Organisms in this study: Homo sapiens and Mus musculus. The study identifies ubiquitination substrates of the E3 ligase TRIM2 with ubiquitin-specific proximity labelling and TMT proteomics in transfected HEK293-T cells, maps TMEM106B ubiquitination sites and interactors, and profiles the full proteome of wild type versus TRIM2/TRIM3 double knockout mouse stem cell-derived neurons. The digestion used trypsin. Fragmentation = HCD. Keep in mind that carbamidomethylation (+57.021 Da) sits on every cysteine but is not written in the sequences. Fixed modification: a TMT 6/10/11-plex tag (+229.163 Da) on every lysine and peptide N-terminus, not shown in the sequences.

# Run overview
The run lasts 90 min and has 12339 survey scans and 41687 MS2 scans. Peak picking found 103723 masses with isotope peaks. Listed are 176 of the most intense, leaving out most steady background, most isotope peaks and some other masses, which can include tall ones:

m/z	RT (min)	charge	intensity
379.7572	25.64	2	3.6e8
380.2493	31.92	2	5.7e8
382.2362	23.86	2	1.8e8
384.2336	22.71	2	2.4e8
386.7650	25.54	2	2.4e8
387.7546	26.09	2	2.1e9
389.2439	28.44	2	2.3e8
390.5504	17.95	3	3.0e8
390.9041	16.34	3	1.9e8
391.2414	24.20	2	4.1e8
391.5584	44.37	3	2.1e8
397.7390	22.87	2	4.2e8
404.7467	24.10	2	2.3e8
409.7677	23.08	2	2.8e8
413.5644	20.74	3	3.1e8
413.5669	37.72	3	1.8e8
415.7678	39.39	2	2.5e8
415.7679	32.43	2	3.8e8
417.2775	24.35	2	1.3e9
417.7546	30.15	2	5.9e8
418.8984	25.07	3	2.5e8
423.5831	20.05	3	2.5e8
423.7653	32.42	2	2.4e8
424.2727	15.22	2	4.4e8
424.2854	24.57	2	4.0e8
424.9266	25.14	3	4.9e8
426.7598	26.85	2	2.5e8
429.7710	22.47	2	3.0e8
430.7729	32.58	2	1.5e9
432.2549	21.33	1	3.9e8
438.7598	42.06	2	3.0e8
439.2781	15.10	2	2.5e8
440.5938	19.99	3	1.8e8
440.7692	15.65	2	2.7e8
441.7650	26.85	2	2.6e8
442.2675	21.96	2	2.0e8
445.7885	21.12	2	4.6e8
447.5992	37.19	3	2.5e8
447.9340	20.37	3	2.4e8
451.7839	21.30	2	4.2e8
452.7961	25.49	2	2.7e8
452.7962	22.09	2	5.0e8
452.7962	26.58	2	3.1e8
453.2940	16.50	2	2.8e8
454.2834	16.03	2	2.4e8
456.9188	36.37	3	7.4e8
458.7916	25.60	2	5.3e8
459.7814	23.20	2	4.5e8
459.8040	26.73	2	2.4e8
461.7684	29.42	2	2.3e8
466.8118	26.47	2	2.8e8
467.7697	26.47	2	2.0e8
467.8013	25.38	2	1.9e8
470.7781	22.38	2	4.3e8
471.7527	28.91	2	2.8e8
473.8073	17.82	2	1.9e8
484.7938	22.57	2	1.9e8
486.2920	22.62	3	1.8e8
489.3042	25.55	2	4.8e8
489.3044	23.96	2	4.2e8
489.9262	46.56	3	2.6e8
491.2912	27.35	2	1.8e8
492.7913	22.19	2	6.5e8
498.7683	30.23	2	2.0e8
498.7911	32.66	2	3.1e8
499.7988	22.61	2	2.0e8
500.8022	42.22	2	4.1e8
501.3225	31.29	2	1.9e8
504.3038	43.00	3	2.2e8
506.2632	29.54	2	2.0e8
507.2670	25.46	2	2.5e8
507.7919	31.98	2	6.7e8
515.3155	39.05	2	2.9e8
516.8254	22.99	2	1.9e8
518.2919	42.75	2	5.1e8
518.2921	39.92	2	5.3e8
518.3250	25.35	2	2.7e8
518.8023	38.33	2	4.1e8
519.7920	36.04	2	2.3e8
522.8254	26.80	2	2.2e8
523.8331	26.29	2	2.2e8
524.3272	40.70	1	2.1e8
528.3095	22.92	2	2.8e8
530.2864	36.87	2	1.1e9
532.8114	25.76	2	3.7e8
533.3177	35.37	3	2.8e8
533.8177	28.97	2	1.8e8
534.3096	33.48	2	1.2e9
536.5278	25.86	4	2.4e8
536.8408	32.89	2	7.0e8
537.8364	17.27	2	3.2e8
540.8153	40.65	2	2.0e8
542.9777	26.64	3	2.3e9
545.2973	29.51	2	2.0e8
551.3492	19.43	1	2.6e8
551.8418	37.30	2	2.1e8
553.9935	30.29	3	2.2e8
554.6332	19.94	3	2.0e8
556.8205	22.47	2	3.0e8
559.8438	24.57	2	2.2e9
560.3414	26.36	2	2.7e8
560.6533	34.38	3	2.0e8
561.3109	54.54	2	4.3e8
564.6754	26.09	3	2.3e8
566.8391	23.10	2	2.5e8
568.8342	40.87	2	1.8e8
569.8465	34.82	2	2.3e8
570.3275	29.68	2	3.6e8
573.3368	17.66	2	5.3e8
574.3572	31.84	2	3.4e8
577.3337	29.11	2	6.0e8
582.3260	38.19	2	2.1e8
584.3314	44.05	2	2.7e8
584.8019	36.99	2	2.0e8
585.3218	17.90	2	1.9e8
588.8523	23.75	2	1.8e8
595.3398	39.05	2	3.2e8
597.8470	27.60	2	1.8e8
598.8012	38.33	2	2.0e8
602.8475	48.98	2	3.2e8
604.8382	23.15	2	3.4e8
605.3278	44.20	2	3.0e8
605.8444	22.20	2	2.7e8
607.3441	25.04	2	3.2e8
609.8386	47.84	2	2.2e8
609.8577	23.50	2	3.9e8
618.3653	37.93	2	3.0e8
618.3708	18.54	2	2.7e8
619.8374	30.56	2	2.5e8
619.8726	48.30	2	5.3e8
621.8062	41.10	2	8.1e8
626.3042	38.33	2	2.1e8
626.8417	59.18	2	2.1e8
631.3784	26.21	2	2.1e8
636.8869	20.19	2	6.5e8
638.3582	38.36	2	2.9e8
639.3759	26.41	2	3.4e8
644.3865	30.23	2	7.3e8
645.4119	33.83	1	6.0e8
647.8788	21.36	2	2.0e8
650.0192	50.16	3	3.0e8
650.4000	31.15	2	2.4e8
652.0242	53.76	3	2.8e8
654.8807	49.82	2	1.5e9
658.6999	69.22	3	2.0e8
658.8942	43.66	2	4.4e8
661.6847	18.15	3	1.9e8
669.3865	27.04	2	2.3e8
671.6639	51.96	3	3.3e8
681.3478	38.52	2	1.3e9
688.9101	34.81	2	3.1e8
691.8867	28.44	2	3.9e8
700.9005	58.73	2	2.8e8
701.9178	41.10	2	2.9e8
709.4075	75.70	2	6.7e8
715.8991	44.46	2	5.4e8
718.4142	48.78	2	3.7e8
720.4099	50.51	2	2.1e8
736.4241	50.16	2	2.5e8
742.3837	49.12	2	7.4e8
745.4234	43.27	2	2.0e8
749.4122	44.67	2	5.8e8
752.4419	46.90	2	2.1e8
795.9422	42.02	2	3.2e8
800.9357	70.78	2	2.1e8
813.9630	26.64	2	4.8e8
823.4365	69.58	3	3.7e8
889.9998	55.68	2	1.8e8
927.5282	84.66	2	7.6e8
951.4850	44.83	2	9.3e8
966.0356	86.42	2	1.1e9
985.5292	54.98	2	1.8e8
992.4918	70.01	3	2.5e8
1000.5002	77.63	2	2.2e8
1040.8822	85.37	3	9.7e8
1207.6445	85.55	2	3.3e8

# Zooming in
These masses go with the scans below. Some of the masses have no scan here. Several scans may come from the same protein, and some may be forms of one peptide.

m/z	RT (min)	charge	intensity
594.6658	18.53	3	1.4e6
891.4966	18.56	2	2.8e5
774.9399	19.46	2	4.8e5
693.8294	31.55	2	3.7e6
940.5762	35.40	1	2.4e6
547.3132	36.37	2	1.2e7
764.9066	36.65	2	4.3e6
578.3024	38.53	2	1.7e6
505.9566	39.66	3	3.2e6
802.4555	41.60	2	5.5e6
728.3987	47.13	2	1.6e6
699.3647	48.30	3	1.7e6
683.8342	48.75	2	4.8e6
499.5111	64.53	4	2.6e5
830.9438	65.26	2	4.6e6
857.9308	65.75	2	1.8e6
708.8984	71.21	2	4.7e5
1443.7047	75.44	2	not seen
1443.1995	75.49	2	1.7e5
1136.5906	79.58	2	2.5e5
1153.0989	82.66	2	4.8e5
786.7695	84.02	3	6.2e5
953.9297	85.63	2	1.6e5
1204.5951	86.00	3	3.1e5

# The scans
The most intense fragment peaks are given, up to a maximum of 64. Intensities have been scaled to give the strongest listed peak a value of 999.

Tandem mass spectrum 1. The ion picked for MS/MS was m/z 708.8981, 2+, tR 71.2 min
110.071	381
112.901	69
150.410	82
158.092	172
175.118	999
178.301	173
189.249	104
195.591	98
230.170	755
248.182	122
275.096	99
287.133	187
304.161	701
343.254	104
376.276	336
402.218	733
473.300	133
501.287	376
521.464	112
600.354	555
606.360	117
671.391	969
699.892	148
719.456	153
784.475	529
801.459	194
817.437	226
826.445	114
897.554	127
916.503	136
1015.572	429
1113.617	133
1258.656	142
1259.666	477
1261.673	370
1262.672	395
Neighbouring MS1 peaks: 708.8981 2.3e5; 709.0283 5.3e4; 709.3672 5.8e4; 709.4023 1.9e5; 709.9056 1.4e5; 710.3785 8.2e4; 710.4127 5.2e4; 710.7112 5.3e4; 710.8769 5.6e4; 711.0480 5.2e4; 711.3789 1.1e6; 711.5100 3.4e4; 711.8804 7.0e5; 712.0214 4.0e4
Fragment annotation: 158.092 -> y1-NH3, 175.118 -> y1, 230.170 -> tag ion, 287.133 -> y2-NH3, 304.161 -> y2, 402.218 -> b2, 501.287 -> b3, 600.354 -> b4, 671.391 -> b5, 699.892 -> precursor-H2O²⁺, 784.475 -> b6, 817.437 -> y7, 897.554 -> b7, 916.503 -> y8, 1015.572 -> y9, 1113.617 -> b9
Proposed peptide: GDVVALLSEER [0.99]

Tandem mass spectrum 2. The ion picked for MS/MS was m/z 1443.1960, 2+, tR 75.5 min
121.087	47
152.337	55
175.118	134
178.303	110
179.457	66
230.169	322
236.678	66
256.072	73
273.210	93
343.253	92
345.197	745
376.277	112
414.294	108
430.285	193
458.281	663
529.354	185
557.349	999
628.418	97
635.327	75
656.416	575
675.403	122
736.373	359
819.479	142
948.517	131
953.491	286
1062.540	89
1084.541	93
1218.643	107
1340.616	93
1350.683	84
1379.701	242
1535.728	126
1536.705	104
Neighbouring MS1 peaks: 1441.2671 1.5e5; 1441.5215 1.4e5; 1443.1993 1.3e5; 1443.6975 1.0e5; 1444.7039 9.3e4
Fragment annotation: 175.118 -> y1, 230.169 -> tag ion, 345.197 -> b1, 430.285 -> a2, 458.281 -> b2, 529.354 -> a3, 557.349 -> b3, 628.418 -> a4, 635.327 -> y5, 656.416 -> b4, 736.373 -> y6, 819.479 -> b5, 948.517 -> b6, 1350.683 -> b10, 1535.728 -> y13
Proposed peptide: DLVVYENSSNPVCTLNDTAQFNR [0.90]

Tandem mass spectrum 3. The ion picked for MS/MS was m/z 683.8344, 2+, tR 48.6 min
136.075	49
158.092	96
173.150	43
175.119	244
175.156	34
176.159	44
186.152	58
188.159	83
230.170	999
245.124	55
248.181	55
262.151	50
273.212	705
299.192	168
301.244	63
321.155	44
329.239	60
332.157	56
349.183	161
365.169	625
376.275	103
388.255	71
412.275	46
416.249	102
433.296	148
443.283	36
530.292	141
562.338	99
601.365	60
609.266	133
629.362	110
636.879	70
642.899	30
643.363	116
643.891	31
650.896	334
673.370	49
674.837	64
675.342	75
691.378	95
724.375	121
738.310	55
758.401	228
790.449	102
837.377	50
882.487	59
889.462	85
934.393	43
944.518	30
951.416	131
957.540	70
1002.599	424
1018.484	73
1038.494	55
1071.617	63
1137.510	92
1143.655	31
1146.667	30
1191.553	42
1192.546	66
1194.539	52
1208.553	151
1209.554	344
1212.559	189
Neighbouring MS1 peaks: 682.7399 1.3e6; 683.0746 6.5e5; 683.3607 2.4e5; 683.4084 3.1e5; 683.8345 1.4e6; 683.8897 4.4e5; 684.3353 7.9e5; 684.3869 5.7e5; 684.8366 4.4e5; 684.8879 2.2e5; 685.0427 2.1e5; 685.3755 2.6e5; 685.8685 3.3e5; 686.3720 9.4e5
Fragment annotation: 158.092 -> y1-NH3, 175.119 -> y1, 230.170 -> tag ion, 245.124 -> y2-NH3, 262.151 -> y2, 332.157 -> y3-NH3, 349.183 -> y3, 388.255 -> a1, 416.249 -> b1, 530.292 -> b2, 601.365 -> a3, 609.266 -> y5, 629.362 -> b3, 738.310 -> y6, 758.401 -> b4, 837.377 -> y7, 934.393 -> y8-NH3, 951.416 -> y8, 1018.484 -> b6, 1192.546 -> b8
Proposed peptide: WNVEMESSR [0.99]

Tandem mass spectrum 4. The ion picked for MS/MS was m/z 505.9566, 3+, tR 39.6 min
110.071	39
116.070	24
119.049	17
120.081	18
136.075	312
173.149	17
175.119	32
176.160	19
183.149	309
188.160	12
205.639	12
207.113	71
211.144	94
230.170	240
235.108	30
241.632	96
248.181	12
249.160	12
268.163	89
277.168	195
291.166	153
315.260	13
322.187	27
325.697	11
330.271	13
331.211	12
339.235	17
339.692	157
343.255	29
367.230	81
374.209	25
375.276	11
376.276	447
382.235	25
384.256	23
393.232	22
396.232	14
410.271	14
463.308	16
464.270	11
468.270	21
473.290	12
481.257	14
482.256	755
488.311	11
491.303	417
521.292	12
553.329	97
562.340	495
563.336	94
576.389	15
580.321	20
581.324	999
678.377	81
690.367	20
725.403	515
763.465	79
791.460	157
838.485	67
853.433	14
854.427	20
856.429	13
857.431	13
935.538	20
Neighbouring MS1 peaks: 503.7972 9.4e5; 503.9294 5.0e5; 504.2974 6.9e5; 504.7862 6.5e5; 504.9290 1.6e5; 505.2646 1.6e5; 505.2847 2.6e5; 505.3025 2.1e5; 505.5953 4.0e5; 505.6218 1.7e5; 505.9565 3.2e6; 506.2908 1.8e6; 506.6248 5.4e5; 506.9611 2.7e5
Fragment annotation: 110.071 -> imm H, 136.075 -> imm Y, 183.149 -> int(PI-CO), 207.113 -> int(YA-CO), 211.144 -> int(PI), 230.170 -> tag ion, 235.108 -> int(YA), 241.632 -> b2²⁺, 291.166 -> b3²⁺, 339.235 -> a1, 339.692 -> b4²⁺, 367.230 -> b1, 374.209 -> int(PIY), 376.276 -> y1, 396.232 -> b5²⁺, 468.270 -> y6²⁺, 473.290 -> y2-H2O, 482.256 -> b2, 491.303 -> y2, 553.329 -> a3, 562.340 -> y3, 581.324 -> b3, 678.377 -> b4, 725.403 -> y4, 763.465 -> a5, 791.460 -> b5, 838.485 -> y5, 935.538 -> y6
Proposed peptide: HDVPIYADK [0.99]

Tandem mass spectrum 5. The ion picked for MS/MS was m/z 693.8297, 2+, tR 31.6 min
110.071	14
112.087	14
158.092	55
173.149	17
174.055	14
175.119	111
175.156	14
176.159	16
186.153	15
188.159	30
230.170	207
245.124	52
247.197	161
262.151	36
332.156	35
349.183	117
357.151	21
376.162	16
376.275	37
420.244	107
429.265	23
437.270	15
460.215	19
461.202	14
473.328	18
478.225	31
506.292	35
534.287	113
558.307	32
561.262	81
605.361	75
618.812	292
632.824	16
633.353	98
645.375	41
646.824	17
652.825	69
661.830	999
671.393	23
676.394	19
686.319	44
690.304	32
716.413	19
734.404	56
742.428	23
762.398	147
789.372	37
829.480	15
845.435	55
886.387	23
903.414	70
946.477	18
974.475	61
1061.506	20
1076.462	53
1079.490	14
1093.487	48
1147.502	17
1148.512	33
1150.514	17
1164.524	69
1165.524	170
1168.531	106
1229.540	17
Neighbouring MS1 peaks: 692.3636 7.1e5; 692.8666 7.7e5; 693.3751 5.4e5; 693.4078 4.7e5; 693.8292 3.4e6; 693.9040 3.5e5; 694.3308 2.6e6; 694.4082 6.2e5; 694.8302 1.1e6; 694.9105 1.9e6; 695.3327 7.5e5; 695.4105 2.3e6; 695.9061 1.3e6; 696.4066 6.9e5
Relative to scan 3, this peptide measures about 19.99 Da heavier. Shared peaks include scan 3's y1, y2 and y3.
Fragment annotation: 112.087 -> imm R-NH3, 158.092 -> y1-NH3, 175.119 -> y1, 230.170 -> tag ion, 245.124 -> y2-NH3, 262.151 -> y2, 332.156 -> y3-NH3, 349.183 -> y3, 420.244 -> b1, 460.215 -> y4-H2O, 461.202 -> y4-NH3, 478.225 -> y4, 506.292 -> a2, 534.287 -> b2, 561.262 -> y5-CH4SO, 605.361 -> a3, 633.353 -> b3, 661.830 -> precursor-CH4SO²⁺, 690.304 -> y6-CH4SO, 734.404 -> a4, 762.398 -> b4, 789.372 -> y7-CH4SO, 845.435 -> b5-CH4SO, 903.414 -> y8-CH4SO, 974.475 -> b6-CH4SO, 1061.506 -> b7-CH4SO
Proposed peptide: W[+3.9949]NVEM[+15.9949]ESSR [0.90]

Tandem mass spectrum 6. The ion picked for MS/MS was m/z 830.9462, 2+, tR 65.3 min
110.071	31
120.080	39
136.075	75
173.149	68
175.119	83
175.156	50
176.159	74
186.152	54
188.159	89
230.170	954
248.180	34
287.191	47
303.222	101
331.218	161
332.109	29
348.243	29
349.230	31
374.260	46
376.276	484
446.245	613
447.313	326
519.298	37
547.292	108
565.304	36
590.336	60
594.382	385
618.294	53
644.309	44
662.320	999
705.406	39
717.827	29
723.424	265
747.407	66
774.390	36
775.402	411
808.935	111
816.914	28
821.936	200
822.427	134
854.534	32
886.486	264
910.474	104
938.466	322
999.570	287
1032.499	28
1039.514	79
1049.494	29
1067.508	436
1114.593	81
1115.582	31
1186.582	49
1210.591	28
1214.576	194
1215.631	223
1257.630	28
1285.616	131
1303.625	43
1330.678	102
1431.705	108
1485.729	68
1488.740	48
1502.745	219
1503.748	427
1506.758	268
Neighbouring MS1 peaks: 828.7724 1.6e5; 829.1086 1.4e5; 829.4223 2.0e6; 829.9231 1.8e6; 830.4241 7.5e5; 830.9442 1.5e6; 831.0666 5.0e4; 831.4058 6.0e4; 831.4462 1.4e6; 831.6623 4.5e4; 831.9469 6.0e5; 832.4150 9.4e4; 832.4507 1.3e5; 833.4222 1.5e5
Fragment annotation: 120.080 -> imm F, 136.075 -> imm Y, 230.170 -> tag ion, 303.222 -> a1, 331.218 -> b1, 332.109 -> int(DTD), 376.276 -> y1, 446.245 -> b2, 447.313 -> y2, 519.298 -> a3, 547.292 -> b3, 594.382 -> y3, 644.309 -> b4-H2O, 662.320 -> b4, 705.406 -> y4-H2O, 723.424 -> y4, 747.407 -> a5, 775.402 -> b5, 821.936 -> precursor-H2O²⁺, 822.427 -> precursor-NH3²⁺, 886.486 -> y5, 910.474 -> a6, 938.466 -> b6, 999.570 -> y6, 1039.514 -> a7, 1049.494 -> b7-H2O, 1067.508 -> b7, 1114.593 -> y7, 1186.582 -> a8, 1214.576 -> b8, 1285.616 -> b9, 1330.678 -> y9
Proposed peptide: TDTDLYEFAK [0.99]

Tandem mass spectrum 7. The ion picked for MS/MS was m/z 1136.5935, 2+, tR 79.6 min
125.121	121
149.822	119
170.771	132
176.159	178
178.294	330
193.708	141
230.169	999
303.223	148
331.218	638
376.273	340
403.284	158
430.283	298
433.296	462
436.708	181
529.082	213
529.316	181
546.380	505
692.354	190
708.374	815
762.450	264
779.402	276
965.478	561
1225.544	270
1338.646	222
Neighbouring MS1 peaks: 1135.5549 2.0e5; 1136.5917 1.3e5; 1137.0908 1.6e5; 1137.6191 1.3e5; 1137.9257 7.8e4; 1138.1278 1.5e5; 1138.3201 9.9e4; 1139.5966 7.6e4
Fragment annotation: 230.169 -> tag ion, 303.223 -> a1, 331.218 -> b1, 376.273 -> y1, 430.283 -> b2, 433.296 -> y2, 546.380 -> y3, 708.374 -> b4, 762.450 -> y5, 779.402 -> b5, 965.478 -> b7, 1225.544 -> b9, 1338.646 -> b10
Proposed peptide: TVYDAADMELTATDIGK [0.99]

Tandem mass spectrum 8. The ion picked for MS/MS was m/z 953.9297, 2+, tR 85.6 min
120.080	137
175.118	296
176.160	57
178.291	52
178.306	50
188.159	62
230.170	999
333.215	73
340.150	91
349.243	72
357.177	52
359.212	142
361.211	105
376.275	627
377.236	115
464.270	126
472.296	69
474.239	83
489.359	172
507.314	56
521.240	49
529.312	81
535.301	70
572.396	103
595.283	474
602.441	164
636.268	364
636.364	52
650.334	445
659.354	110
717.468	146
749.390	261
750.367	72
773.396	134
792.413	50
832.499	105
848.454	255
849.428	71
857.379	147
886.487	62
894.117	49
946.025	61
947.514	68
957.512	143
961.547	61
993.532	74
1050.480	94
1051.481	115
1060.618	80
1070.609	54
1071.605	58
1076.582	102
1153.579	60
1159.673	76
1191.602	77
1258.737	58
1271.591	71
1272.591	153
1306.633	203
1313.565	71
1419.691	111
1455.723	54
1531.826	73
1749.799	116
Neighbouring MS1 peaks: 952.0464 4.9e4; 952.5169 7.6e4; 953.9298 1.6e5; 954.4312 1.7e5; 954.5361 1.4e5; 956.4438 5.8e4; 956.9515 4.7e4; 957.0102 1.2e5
Fragment annotation: 120.080 -> imm F, 175.118 -> y1, 230.170 -> tag ion, 333.215 -> a1, 361.211 -> b1, 521.240 -> b2, 595.283 -> y5, 636.268 -> b3, 857.379 -> y7, 1050.480 -> b7, 1051.481 -> b7 M+1, 1271.591 -> y11
Proposed peptide: MCDLVSDFDGFSER [0.70] or none of these [0.30]

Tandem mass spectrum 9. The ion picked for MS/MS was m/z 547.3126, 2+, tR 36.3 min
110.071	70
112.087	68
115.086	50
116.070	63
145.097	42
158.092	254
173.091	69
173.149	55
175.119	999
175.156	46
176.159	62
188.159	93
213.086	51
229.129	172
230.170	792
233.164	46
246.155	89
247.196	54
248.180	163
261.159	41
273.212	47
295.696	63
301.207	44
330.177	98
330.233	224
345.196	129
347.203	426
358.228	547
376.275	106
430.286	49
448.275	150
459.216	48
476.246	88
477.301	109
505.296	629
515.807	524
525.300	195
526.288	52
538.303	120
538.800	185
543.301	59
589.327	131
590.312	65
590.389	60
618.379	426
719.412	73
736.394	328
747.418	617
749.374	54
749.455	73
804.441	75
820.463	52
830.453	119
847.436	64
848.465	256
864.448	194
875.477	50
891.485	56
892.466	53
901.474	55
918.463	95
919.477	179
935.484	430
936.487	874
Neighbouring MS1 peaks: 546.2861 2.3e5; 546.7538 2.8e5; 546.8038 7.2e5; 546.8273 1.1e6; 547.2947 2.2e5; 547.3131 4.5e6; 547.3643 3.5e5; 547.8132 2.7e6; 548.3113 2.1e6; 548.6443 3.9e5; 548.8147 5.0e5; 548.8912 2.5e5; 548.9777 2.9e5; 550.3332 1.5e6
Fragment annotation: 112.087 -> imm R-NH3, 145.097 -> int(TA-CO), 158.092 -> y1-NH3, 173.091 -> int(TA), 175.119 -> y1, 229.129 -> y2-NH3, 230.170 -> tag ion, 233.164 -> int(FI-CO), 246.155 -> y2, 261.159 -> int(FI), 330.177 -> y3-NH3, 330.233 -> a1, 347.203 -> y3, 358.228 -> b1, 459.216 -> y4-NH3, 476.246 -> y4, 477.301 -> a2, 505.296 -> b2, 538.303 -> precursor-H2O²⁺, 538.800 -> precursor-NH3²⁺, 589.327 -> y5, 590.389 -> a3, 618.379 -> b3, 736.394 -> y6, 747.418 -> b4, 830.453 -> b5-H2O, 848.465 -> b5
Proposed peptide: QFIETAR [0.99]

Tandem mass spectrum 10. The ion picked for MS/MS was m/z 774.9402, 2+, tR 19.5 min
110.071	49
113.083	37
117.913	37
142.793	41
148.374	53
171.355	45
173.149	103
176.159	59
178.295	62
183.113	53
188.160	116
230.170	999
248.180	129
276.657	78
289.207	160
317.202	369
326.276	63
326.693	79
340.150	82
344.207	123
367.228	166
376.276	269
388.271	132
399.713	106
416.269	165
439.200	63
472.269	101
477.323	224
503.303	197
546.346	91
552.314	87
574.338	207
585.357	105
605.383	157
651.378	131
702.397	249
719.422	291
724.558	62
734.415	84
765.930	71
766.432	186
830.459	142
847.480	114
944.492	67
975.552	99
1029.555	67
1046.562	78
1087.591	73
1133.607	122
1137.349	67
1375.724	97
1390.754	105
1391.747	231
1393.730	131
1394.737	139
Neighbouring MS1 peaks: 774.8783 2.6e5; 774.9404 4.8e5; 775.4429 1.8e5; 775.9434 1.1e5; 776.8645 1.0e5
Fragment annotation: 230.170 -> tag ion, 289.207 -> a1, 317.202 -> b1, 376.276 -> y1, 388.271 -> a2, 416.269 -> b2, 477.323 -> y2, 503.303 -> b3, 546.346 -> a4, 574.338 -> b4, 605.383 -> y3, 702.397 -> b5, 719.422 -> y4, 765.930 -> precursor-H2O²⁺, 766.432 -> precursor-NH3²⁺, 830.459 -> b6, 847.480 -> y5, 944.492 -> b7, 975.552 -> y6, 1029.555 -> y7-NH3, 1046.562 -> y7, 1133.607 -> y8
Proposed peptide: SVSAQQNQTK [0.99]

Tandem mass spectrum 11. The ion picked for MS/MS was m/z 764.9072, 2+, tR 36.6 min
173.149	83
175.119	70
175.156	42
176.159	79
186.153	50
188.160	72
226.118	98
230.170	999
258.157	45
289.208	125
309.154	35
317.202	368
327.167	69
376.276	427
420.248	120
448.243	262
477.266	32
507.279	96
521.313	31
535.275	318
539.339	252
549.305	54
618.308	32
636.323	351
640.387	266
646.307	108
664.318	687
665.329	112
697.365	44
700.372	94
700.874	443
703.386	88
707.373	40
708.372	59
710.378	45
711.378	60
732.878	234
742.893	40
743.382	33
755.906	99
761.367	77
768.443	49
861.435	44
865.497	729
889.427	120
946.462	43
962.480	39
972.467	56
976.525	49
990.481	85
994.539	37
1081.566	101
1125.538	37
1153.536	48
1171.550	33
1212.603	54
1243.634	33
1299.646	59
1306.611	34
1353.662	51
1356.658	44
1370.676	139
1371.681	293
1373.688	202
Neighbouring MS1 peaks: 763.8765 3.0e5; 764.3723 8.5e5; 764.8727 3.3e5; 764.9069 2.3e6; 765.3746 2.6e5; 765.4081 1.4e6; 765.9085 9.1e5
Fragment annotation: 226.118 -> int(PQ), 230.170 -> tag ion, 289.208 -> a1, 309.154 -> int(PQT-H2O), 317.202 -> b1, 327.167 -> int(PQT), 376.276 -> y1, 420.248 -> a2, 448.243 -> b2, 507.279 -> a3, 535.275 -> b3, 539.339 -> y2, 636.323 -> a4, 640.387 -> y3, 646.307 -> b4-H2O, 664.318 -> b4, 755.906 -> precursor-H2O²⁺, 761.367 -> b5, 768.443 -> y4, 861.435 -> a6, 865.497 -> y5, 889.427 -> b6, 962.480 -> a7, 972.467 -> b7-H2O, 976.525 -> y6-H2O, 990.481 -> b7, 994.539 -> y6, 1081.566 -> y7, 1125.538 -> a8, 1153.536 -> b8, 1212.603 -> y8
Proposed peptide: SMSEPQTYK [0.99]

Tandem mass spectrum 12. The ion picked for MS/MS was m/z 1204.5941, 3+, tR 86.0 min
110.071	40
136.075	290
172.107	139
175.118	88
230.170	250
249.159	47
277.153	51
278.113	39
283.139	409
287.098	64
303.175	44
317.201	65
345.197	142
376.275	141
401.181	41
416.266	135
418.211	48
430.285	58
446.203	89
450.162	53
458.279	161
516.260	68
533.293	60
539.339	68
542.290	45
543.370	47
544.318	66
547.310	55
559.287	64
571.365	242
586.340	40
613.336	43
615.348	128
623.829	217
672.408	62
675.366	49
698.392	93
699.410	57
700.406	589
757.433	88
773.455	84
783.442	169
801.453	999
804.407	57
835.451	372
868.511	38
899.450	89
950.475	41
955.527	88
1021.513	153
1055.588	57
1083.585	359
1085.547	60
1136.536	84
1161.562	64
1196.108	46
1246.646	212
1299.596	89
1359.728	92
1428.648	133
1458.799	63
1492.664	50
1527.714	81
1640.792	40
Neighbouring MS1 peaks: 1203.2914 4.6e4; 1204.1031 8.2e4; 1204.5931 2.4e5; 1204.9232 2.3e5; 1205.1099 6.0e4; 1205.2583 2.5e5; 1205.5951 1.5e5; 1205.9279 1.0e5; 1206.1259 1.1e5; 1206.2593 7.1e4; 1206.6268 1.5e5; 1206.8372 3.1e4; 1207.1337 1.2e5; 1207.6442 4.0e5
Fragment annotation: 110.071 -> imm H, 136.075 -> imm Y, 175.118 -> y1, 230.170 -> tag ion, 249.159 -> int(YL-CO), 277.153 -> int(YL), 278.113 -> int(YN), 283.139 -> int(PGQ), 287.098 -> int(NGD), 303.175 -> y2, 317.201 -> a1, 345.197 -> b1, 430.285 -> a2, 446.203 -> int(PGQY), 450.162 -> int(YNGD), 458.279 -> b2, 543.370 -> a3, 544.318 -> y4, 559.287 -> int(PGQYL), 571.365 -> b3, 672.408 -> a4, 698.392 -> y6-CH4SO, 700.406 -> b4, 773.455 -> a5, 783.442 -> b5-H2O, 801.453 -> b5, 835.451 -> y7-CH4SO, 899.450 -> y7, 950.475 -> y8-CH4SO, 955.527 -> b7, 1021.513 -> y9-CH4SO, 1055.588 -> a8, 1083.585 -> b8, 1136.536 -> y10-CH4SO, 1246.646 -> b9, 1299.596 -> y11-CH4SO, 1359.728 -> b10, 1428.648 -> y12-CH4SO, 1458.799 -> b11, 1527.714 -> y13-CH4SO, 1640.792 -> y14-CH4SO
Proposed peptide: DLLETPGQYLVYNGDLVEYDADHM[+15.9949]AQLQR [0.90]

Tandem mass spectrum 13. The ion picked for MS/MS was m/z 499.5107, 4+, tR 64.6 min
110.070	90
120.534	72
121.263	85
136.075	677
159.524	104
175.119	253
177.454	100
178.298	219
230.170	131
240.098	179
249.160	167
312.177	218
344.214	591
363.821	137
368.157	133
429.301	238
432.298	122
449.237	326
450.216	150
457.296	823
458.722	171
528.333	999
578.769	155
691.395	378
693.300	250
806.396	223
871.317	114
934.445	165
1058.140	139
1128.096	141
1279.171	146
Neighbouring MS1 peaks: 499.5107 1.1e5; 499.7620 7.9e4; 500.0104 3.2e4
Fragment annotation: 110.070 -> imm H, 136.075 -> imm Y, 175.119 -> y1, 230.170 -> tag ion, 312.177 -> y2, 344.214 -> b1, 429.301 -> a2, 449.237 -> y3, 457.296 -> b2, 458.722 -> y7-H2O²⁺, 528.333 -> b3, 691.395 -> b4, 693.300 -> y5, 806.396 -> y6, 934.445 -> y7
Proposed peptide: NLAYLEQQLEDHHR [0.99]

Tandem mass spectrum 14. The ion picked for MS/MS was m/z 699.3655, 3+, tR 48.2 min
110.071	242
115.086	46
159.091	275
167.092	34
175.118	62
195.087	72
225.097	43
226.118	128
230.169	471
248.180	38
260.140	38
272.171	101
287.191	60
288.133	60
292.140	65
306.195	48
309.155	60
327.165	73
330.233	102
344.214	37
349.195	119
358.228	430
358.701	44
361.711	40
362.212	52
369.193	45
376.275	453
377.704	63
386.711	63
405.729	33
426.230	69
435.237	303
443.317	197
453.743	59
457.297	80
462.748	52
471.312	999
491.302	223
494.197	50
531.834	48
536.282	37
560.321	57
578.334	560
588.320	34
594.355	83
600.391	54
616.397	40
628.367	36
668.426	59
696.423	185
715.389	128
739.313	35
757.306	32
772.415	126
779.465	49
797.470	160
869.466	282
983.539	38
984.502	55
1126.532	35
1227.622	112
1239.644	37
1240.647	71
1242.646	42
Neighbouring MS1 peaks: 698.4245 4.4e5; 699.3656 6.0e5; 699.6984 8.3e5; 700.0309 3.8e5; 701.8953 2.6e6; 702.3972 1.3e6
Fragment annotation: 110.071 -> imm H, 159.091 -> imm W, 167.092 -> int(GH-CO), 195.087 -> int(GH), 225.097 -> int(HS), 226.118 -> int(PQ), 230.169 -> tag ion, 260.140 -> int(TW-CO), 287.191 -> b1, 288.133 -> int(TW), 292.140 -> int(PGH), 309.155 -> int(PQT-H2O), 327.165 -> int(PQT), 330.233 -> a2, 349.195 -> y4-H2O²⁺, 358.228 -> b2, 376.275 -> y1, 377.704 -> y5-H2O²⁺, 386.711 -> y5²⁺, 426.230 -> y6-H2O²⁺, 435.237 -> y6²⁺, 443.317 -> a3, 471.312 -> b3, 491.302 -> y2, 494.197 -> int(PGHSD), 560.321 -> y3-H2O, 578.334 -> y3, 668.426 -> a5, 696.423 -> b5, 715.389 -> y4, 772.415 -> y5, 779.465 -> b6-H2O, 797.470 -> b6, 869.466 -> y6, 984.502 -> y7, 1227.622 -> b9
Proposed peptide: GAIPQTWEDPGHSDK [0.99]

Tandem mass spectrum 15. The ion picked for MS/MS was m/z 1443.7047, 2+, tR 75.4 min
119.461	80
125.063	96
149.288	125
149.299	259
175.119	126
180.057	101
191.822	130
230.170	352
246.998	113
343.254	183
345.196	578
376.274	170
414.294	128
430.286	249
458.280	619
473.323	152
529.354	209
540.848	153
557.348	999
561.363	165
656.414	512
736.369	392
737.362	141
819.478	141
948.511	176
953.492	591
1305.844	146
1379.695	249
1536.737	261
Fragment annotation: 175.119 -> y1, 230.170 -> tag ion, 345.196 -> b1, 430.286 -> a2, 458.280 -> b2, 529.354 -> a3, 557.348 -> b3, 656.414 -> b4, 736.369 -> y6, 819.478 -> b5
Proposed peptide: DLVVYENSSNPVCTLNDTAQFNR at M+1 [0.90]

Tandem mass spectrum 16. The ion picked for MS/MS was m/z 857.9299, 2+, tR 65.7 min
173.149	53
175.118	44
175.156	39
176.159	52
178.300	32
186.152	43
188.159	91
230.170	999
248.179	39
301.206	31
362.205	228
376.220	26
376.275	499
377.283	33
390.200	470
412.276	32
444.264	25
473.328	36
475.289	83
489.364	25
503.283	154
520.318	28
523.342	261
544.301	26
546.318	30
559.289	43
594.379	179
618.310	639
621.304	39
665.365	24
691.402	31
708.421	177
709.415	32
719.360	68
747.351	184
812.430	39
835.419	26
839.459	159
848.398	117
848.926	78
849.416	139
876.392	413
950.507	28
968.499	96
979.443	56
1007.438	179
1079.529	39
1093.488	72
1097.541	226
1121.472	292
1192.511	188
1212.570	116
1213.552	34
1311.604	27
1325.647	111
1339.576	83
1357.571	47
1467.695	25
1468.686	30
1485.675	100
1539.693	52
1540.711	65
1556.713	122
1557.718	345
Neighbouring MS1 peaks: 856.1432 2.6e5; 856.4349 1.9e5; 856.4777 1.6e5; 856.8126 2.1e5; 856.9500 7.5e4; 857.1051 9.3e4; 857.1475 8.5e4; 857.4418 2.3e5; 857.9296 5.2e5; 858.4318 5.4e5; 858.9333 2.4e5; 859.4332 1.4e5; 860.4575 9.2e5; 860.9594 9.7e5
Fragment annotation: 230.170 -> tag ion, 362.205 -> a1, 376.275 -> y1, 390.200 -> b1, 475.289 -> a2, 503.283 -> b2, 523.342 -> y2, 594.379 -> y3, 618.310 -> b3, 691.402 -> y4-NH3, 708.421 -> y4, 719.360 -> a4, 747.351 -> b4, 839.459 -> y5, 848.398 -> a5, 848.926 -> precursor-H2O²⁺, 849.416 -> precursor-NH3²⁺, 876.392 -> b5, 968.499 -> y6, 979.443 -> a6, 1007.438 -> b6, 1079.529 -> y7-H2O, 1097.541 -> y7, 1121.472 -> b7, 1192.511 -> b8, 1212.570 -> y8, 1325.647 -> y9, 1339.576 -> b9
Proposed peptide: CLDEEMNAFK [0.99]

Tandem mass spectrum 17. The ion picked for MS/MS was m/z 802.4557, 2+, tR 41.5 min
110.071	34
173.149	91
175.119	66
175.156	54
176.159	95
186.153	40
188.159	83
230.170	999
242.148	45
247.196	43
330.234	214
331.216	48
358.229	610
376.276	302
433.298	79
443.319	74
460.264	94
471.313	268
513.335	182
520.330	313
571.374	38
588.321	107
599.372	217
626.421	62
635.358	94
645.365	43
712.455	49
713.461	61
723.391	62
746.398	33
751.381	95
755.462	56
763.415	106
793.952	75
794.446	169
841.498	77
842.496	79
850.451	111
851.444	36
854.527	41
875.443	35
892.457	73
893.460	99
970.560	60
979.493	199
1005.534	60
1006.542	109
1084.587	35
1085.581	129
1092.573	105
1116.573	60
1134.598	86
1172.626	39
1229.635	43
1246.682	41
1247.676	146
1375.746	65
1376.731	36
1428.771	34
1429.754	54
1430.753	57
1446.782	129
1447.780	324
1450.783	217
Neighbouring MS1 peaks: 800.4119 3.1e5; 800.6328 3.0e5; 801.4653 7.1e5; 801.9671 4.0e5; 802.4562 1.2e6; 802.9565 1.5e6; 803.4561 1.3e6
Fragment annotation: 230.170 -> tag ion, 330.234 -> a1, 358.229 -> b1, 376.276 -> y1, 433.298 -> y2, 443.319 -> a2, 471.313 -> b2, 520.330 -> y3, 571.374 -> a3, 599.372 -> b3, 635.358 -> y4, 712.455 -> b4, 763.415 -> y5, 841.498 -> b5, 842.496 -> b5 M+1, 892.457 -> y6, 1005.534 -> y7, 1084.587 -> b7, 1116.573 -> y8-NH3, 1246.682 -> y9
Proposed peptide: QIQLEQDSGK [0.99]

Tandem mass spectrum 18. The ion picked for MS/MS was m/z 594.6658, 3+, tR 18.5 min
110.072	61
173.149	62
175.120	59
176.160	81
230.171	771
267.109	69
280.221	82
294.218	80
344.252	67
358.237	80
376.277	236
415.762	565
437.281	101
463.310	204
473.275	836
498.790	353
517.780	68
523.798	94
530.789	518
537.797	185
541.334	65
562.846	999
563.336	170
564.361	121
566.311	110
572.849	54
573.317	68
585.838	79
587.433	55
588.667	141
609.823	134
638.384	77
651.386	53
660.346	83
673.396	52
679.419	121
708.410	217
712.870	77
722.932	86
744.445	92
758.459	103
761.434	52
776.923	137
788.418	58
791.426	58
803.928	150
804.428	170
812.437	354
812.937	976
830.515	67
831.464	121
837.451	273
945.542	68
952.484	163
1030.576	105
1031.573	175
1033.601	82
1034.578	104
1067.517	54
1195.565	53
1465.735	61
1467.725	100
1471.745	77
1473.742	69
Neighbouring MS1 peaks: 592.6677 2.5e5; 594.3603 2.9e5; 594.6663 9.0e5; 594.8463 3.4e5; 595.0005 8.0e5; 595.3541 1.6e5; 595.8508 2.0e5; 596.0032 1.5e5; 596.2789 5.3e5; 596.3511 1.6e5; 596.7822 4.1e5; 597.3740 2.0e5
Fragment annotation: 230.171 -> tag ion, 294.218 -> b1²⁺, 376.277 -> y1, 415.762 -> b3²⁺, 463.310 -> y2, 473.275 -> b4²⁺, 537.797 -> b5²⁺, 564.361 -> y3, 566.311 -> b6²⁺, 587.433 -> b1, 588.667 -> precursor-H2O³⁺, 609.823 -> b7²⁺, 651.386 -> y4, 660.346 -> b8²⁺, 708.410 -> y5, 830.515 -> b3, 837.451 -> y6, 945.542 -> b4, 952.484 -> y7, 1067.517 -> y8, 1195.565 -> y9
Proposed peptide: KQDDEGSTSK [0.99]

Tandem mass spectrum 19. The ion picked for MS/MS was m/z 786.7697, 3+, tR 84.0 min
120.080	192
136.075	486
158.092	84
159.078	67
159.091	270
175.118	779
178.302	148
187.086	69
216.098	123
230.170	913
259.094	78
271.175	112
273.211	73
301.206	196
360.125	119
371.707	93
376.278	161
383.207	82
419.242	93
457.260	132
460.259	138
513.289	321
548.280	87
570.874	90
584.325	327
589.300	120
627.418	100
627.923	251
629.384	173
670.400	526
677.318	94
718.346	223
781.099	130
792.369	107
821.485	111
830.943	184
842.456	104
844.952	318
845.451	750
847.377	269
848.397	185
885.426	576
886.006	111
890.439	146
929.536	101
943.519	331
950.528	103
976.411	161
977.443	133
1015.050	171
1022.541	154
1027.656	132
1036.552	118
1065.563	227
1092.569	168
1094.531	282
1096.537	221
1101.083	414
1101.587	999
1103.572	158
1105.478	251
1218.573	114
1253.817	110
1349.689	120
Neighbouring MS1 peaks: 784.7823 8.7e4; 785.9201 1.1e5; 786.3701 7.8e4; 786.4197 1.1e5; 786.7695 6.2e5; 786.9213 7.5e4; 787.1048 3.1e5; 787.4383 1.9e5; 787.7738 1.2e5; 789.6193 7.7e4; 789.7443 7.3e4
Fragment annotation: 158.092 -> y1-NH3, 159.091 -> imm W, 175.118 -> y1, 230.170 -> tag ion, 271.175 -> y2-NH3, 383.207 -> int(PVW), 457.260 -> y3-NH3, 460.259 -> b2, 570.874 -> y7²⁺, 589.300 -> b3, 627.418 -> y8²⁺, 670.400 -> y5, 718.346 -> b4, 781.099 -> precursor-NH3³⁺, 844.952 -> b10²⁺, 847.377 -> b5, 976.411 -> b6, 1027.656 -> y6, 1105.478 -> b7, 1218.573 -> b8, 1253.817 -> y8
Proposed peptide: TEEEEEELLKPVWIR [0.99]

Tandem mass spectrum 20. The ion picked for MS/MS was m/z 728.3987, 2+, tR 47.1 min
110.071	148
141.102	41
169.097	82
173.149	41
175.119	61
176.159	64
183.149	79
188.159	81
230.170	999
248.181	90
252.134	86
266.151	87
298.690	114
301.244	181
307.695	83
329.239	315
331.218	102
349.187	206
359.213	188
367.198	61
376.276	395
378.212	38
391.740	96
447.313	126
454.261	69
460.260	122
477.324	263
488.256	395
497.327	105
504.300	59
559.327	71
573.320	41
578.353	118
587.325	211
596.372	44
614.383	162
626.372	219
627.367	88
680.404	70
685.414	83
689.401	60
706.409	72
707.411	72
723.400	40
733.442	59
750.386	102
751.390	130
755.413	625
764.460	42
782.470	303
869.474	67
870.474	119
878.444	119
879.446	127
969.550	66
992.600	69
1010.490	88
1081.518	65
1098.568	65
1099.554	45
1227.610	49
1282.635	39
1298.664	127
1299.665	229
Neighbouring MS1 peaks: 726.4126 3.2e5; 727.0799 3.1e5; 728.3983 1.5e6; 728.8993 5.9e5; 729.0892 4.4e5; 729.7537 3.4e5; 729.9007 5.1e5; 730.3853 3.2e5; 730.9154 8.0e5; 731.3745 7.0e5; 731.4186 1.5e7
Fragment annotation: 230.170 -> tag ion, 331.218 -> a1, 359.213 -> b1, 376.276 -> y1, 447.313 -> y2, 460.260 -> a2, 488.256 -> b2, 559.327 -> a3, 578.353 -> y3, 587.325 -> b3, 706.409 -> y4, 750.386 -> b4, 869.474 -> y5, 878.444 -> b5, 879.446 -> b5 M+1
Proposed peptide: EEVYQMAK [0.99]

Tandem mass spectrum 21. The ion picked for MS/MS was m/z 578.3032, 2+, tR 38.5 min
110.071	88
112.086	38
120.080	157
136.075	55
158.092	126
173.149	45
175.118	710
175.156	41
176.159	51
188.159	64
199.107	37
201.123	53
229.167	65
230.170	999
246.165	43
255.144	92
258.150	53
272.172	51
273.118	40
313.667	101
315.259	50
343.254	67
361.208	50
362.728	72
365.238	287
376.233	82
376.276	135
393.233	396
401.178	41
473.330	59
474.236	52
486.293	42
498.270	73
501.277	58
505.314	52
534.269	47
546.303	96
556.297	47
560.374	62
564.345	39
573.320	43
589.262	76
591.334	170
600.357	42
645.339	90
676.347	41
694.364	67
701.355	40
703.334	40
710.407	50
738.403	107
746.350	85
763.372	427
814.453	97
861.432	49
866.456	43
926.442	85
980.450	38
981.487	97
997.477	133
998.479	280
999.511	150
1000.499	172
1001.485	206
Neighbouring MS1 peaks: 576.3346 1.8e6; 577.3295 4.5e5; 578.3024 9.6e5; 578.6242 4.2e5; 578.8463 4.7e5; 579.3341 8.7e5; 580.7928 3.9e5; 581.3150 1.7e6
Fragment annotation: 112.086 -> imm R-NH3, 120.080 -> imm F, 136.075 -> imm Y, 158.092 -> y1-NH3, 175.118 -> y1, 230.170 -> tag ion, 273.118 -> y2-NH3, 365.238 -> a1, 393.233 -> b1, 401.178 -> y3-NH3, 474.236 -> int(PTFQ), 573.320 -> b3-H2O, 589.262 -> int(PTFQD), 591.334 -> b3, 710.407 -> a4, 738.403 -> b4, 746.350 -> y6-NH3, 763.372 -> y6, 866.456 -> b5, 981.487 -> b6
Proposed peptide: YPTFQDR [0.95]

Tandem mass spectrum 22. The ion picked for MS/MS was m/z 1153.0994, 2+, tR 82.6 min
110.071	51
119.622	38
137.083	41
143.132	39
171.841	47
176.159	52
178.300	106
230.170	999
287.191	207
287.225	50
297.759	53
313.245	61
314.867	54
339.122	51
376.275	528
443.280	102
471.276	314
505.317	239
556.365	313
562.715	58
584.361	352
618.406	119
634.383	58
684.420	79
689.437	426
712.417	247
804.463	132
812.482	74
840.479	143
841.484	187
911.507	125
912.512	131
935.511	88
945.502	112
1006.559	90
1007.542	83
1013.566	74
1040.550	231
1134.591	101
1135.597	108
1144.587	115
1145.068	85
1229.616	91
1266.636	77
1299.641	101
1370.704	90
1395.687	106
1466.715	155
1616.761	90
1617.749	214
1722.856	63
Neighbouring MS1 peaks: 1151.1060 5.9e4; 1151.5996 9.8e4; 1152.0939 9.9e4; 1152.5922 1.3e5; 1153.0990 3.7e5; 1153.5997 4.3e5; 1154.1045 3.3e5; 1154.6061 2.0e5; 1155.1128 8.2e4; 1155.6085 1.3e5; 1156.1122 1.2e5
Fragment annotation: 230.170 -> tag ion, 287.191 -> b1, 376.275 -> y1, 443.280 -> a3, 471.276 -> b3, 505.317 -> y2, 556.365 -> a4, 584.361 -> b4, 618.406 -> y3, 684.420 -> a5, 689.437 -> y4, 712.417 -> b5, 804.463 -> y5, 812.482 -> a6, 840.479 -> b6, 911.507 -> b7, 912.512 -> b7 M+1, 935.511 -> y6, 1006.559 -> y7, 1040.550 -> b8, 1134.591 -> y9, 1135.597 -> y9 M+1, 1144.587 -> precursor-NH3²⁺, 1299.641 -> b11, 1370.704 -> b12, 1616.761 -> b14
Proposed peptide: GPSIQQAEMGAAMDALEK [0.99]

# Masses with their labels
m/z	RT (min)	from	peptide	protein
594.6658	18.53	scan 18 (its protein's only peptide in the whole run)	KQDDEGSTSK	Xrcc6 (rests on one peptide)
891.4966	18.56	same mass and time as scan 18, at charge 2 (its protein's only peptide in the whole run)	KQDDEGSTSK	Xrcc6 (rests on one peptide)
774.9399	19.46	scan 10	SVSAQQNQTK	Sgo2a
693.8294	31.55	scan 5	W[+3.9949]NVEM[+15.9949]ESSR	Iws1
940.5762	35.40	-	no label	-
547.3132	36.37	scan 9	QFIETAR	Exoc8
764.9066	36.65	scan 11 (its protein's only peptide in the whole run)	SMSEPQTYK	Atp1b3 (rests on one peptide)
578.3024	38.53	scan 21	YPTFQDR	Sh3bp4
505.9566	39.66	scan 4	HDVPIYADK	Ppa1
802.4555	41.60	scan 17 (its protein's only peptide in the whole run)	QIQLEQDSGK	Gatb (rests on one peptide)
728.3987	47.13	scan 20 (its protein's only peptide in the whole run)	EEVYQMAK	Dhrs3 (rests on one peptide)
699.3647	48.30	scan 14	GAIPQTWEDPGHSDK	Ppa1
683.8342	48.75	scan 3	WNVEMESSR	Iws1
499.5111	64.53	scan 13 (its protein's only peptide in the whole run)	NLAYLEQQLEDHHR	Cluap1 (rests on one peptide)
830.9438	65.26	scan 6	TDTDLYEFAK	Ppwd1
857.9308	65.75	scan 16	CLDEEMNAFK	Septin6
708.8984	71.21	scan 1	GDVVALLSEER	Sh3bp4
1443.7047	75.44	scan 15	DLVVYENSSNPVCTLNDTAQFNR at M+1	Nkrf
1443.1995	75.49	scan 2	DLVVYENSSNPVCTLNDTAQFNR	Nkrf
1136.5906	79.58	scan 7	TVYDAADMELTATDIGK	Sgo2a
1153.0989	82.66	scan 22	GPSIQQAEMGAAMDALEK	Drosha
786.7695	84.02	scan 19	TEEEEEELLKPVWIR	Drosha
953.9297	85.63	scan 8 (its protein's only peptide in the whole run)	MCDLVSDFDGFSER (uncertain)	Adss2, if the peptide is right (rests on one peptide)
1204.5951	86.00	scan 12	DLLETPGQYLVYNGDLVEYDADHM[+15.9949]AQLQR	Exoc8

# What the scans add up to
- Scans 1 and 21: 2 peptides of SH3 domain-binding protein 4 (Sh3bp4, Q921I6). These scans cover residues 644-650 and 679-689 of its 962 residues.
- Scans 4 and 14: 2 peptides of Inorganic pyrophosphatase (Ppa1, Q9D819). These scans cover residues 33-41 and 95-109 of its 289 residues.
- Scans 7 and 10: 2 peptides of Shugoshin 2A (Sgo2a, Q7TSY8). These scans cover residues 350-366 and 579-588 of its 1164 residues.
- Scans 9 and 12: 2 peptides of Exocyst complex component 8 (Exoc8, Q6PGF7). These scans cover residues 65-71 and 165-193 of its 716 residues.
- Scans 19 and 22: 2 peptides of Ribonuclease 3 (Drosha, Q5HZJ0). These scans cover residues 399-413 and 1313-1330 of its 1373 residues.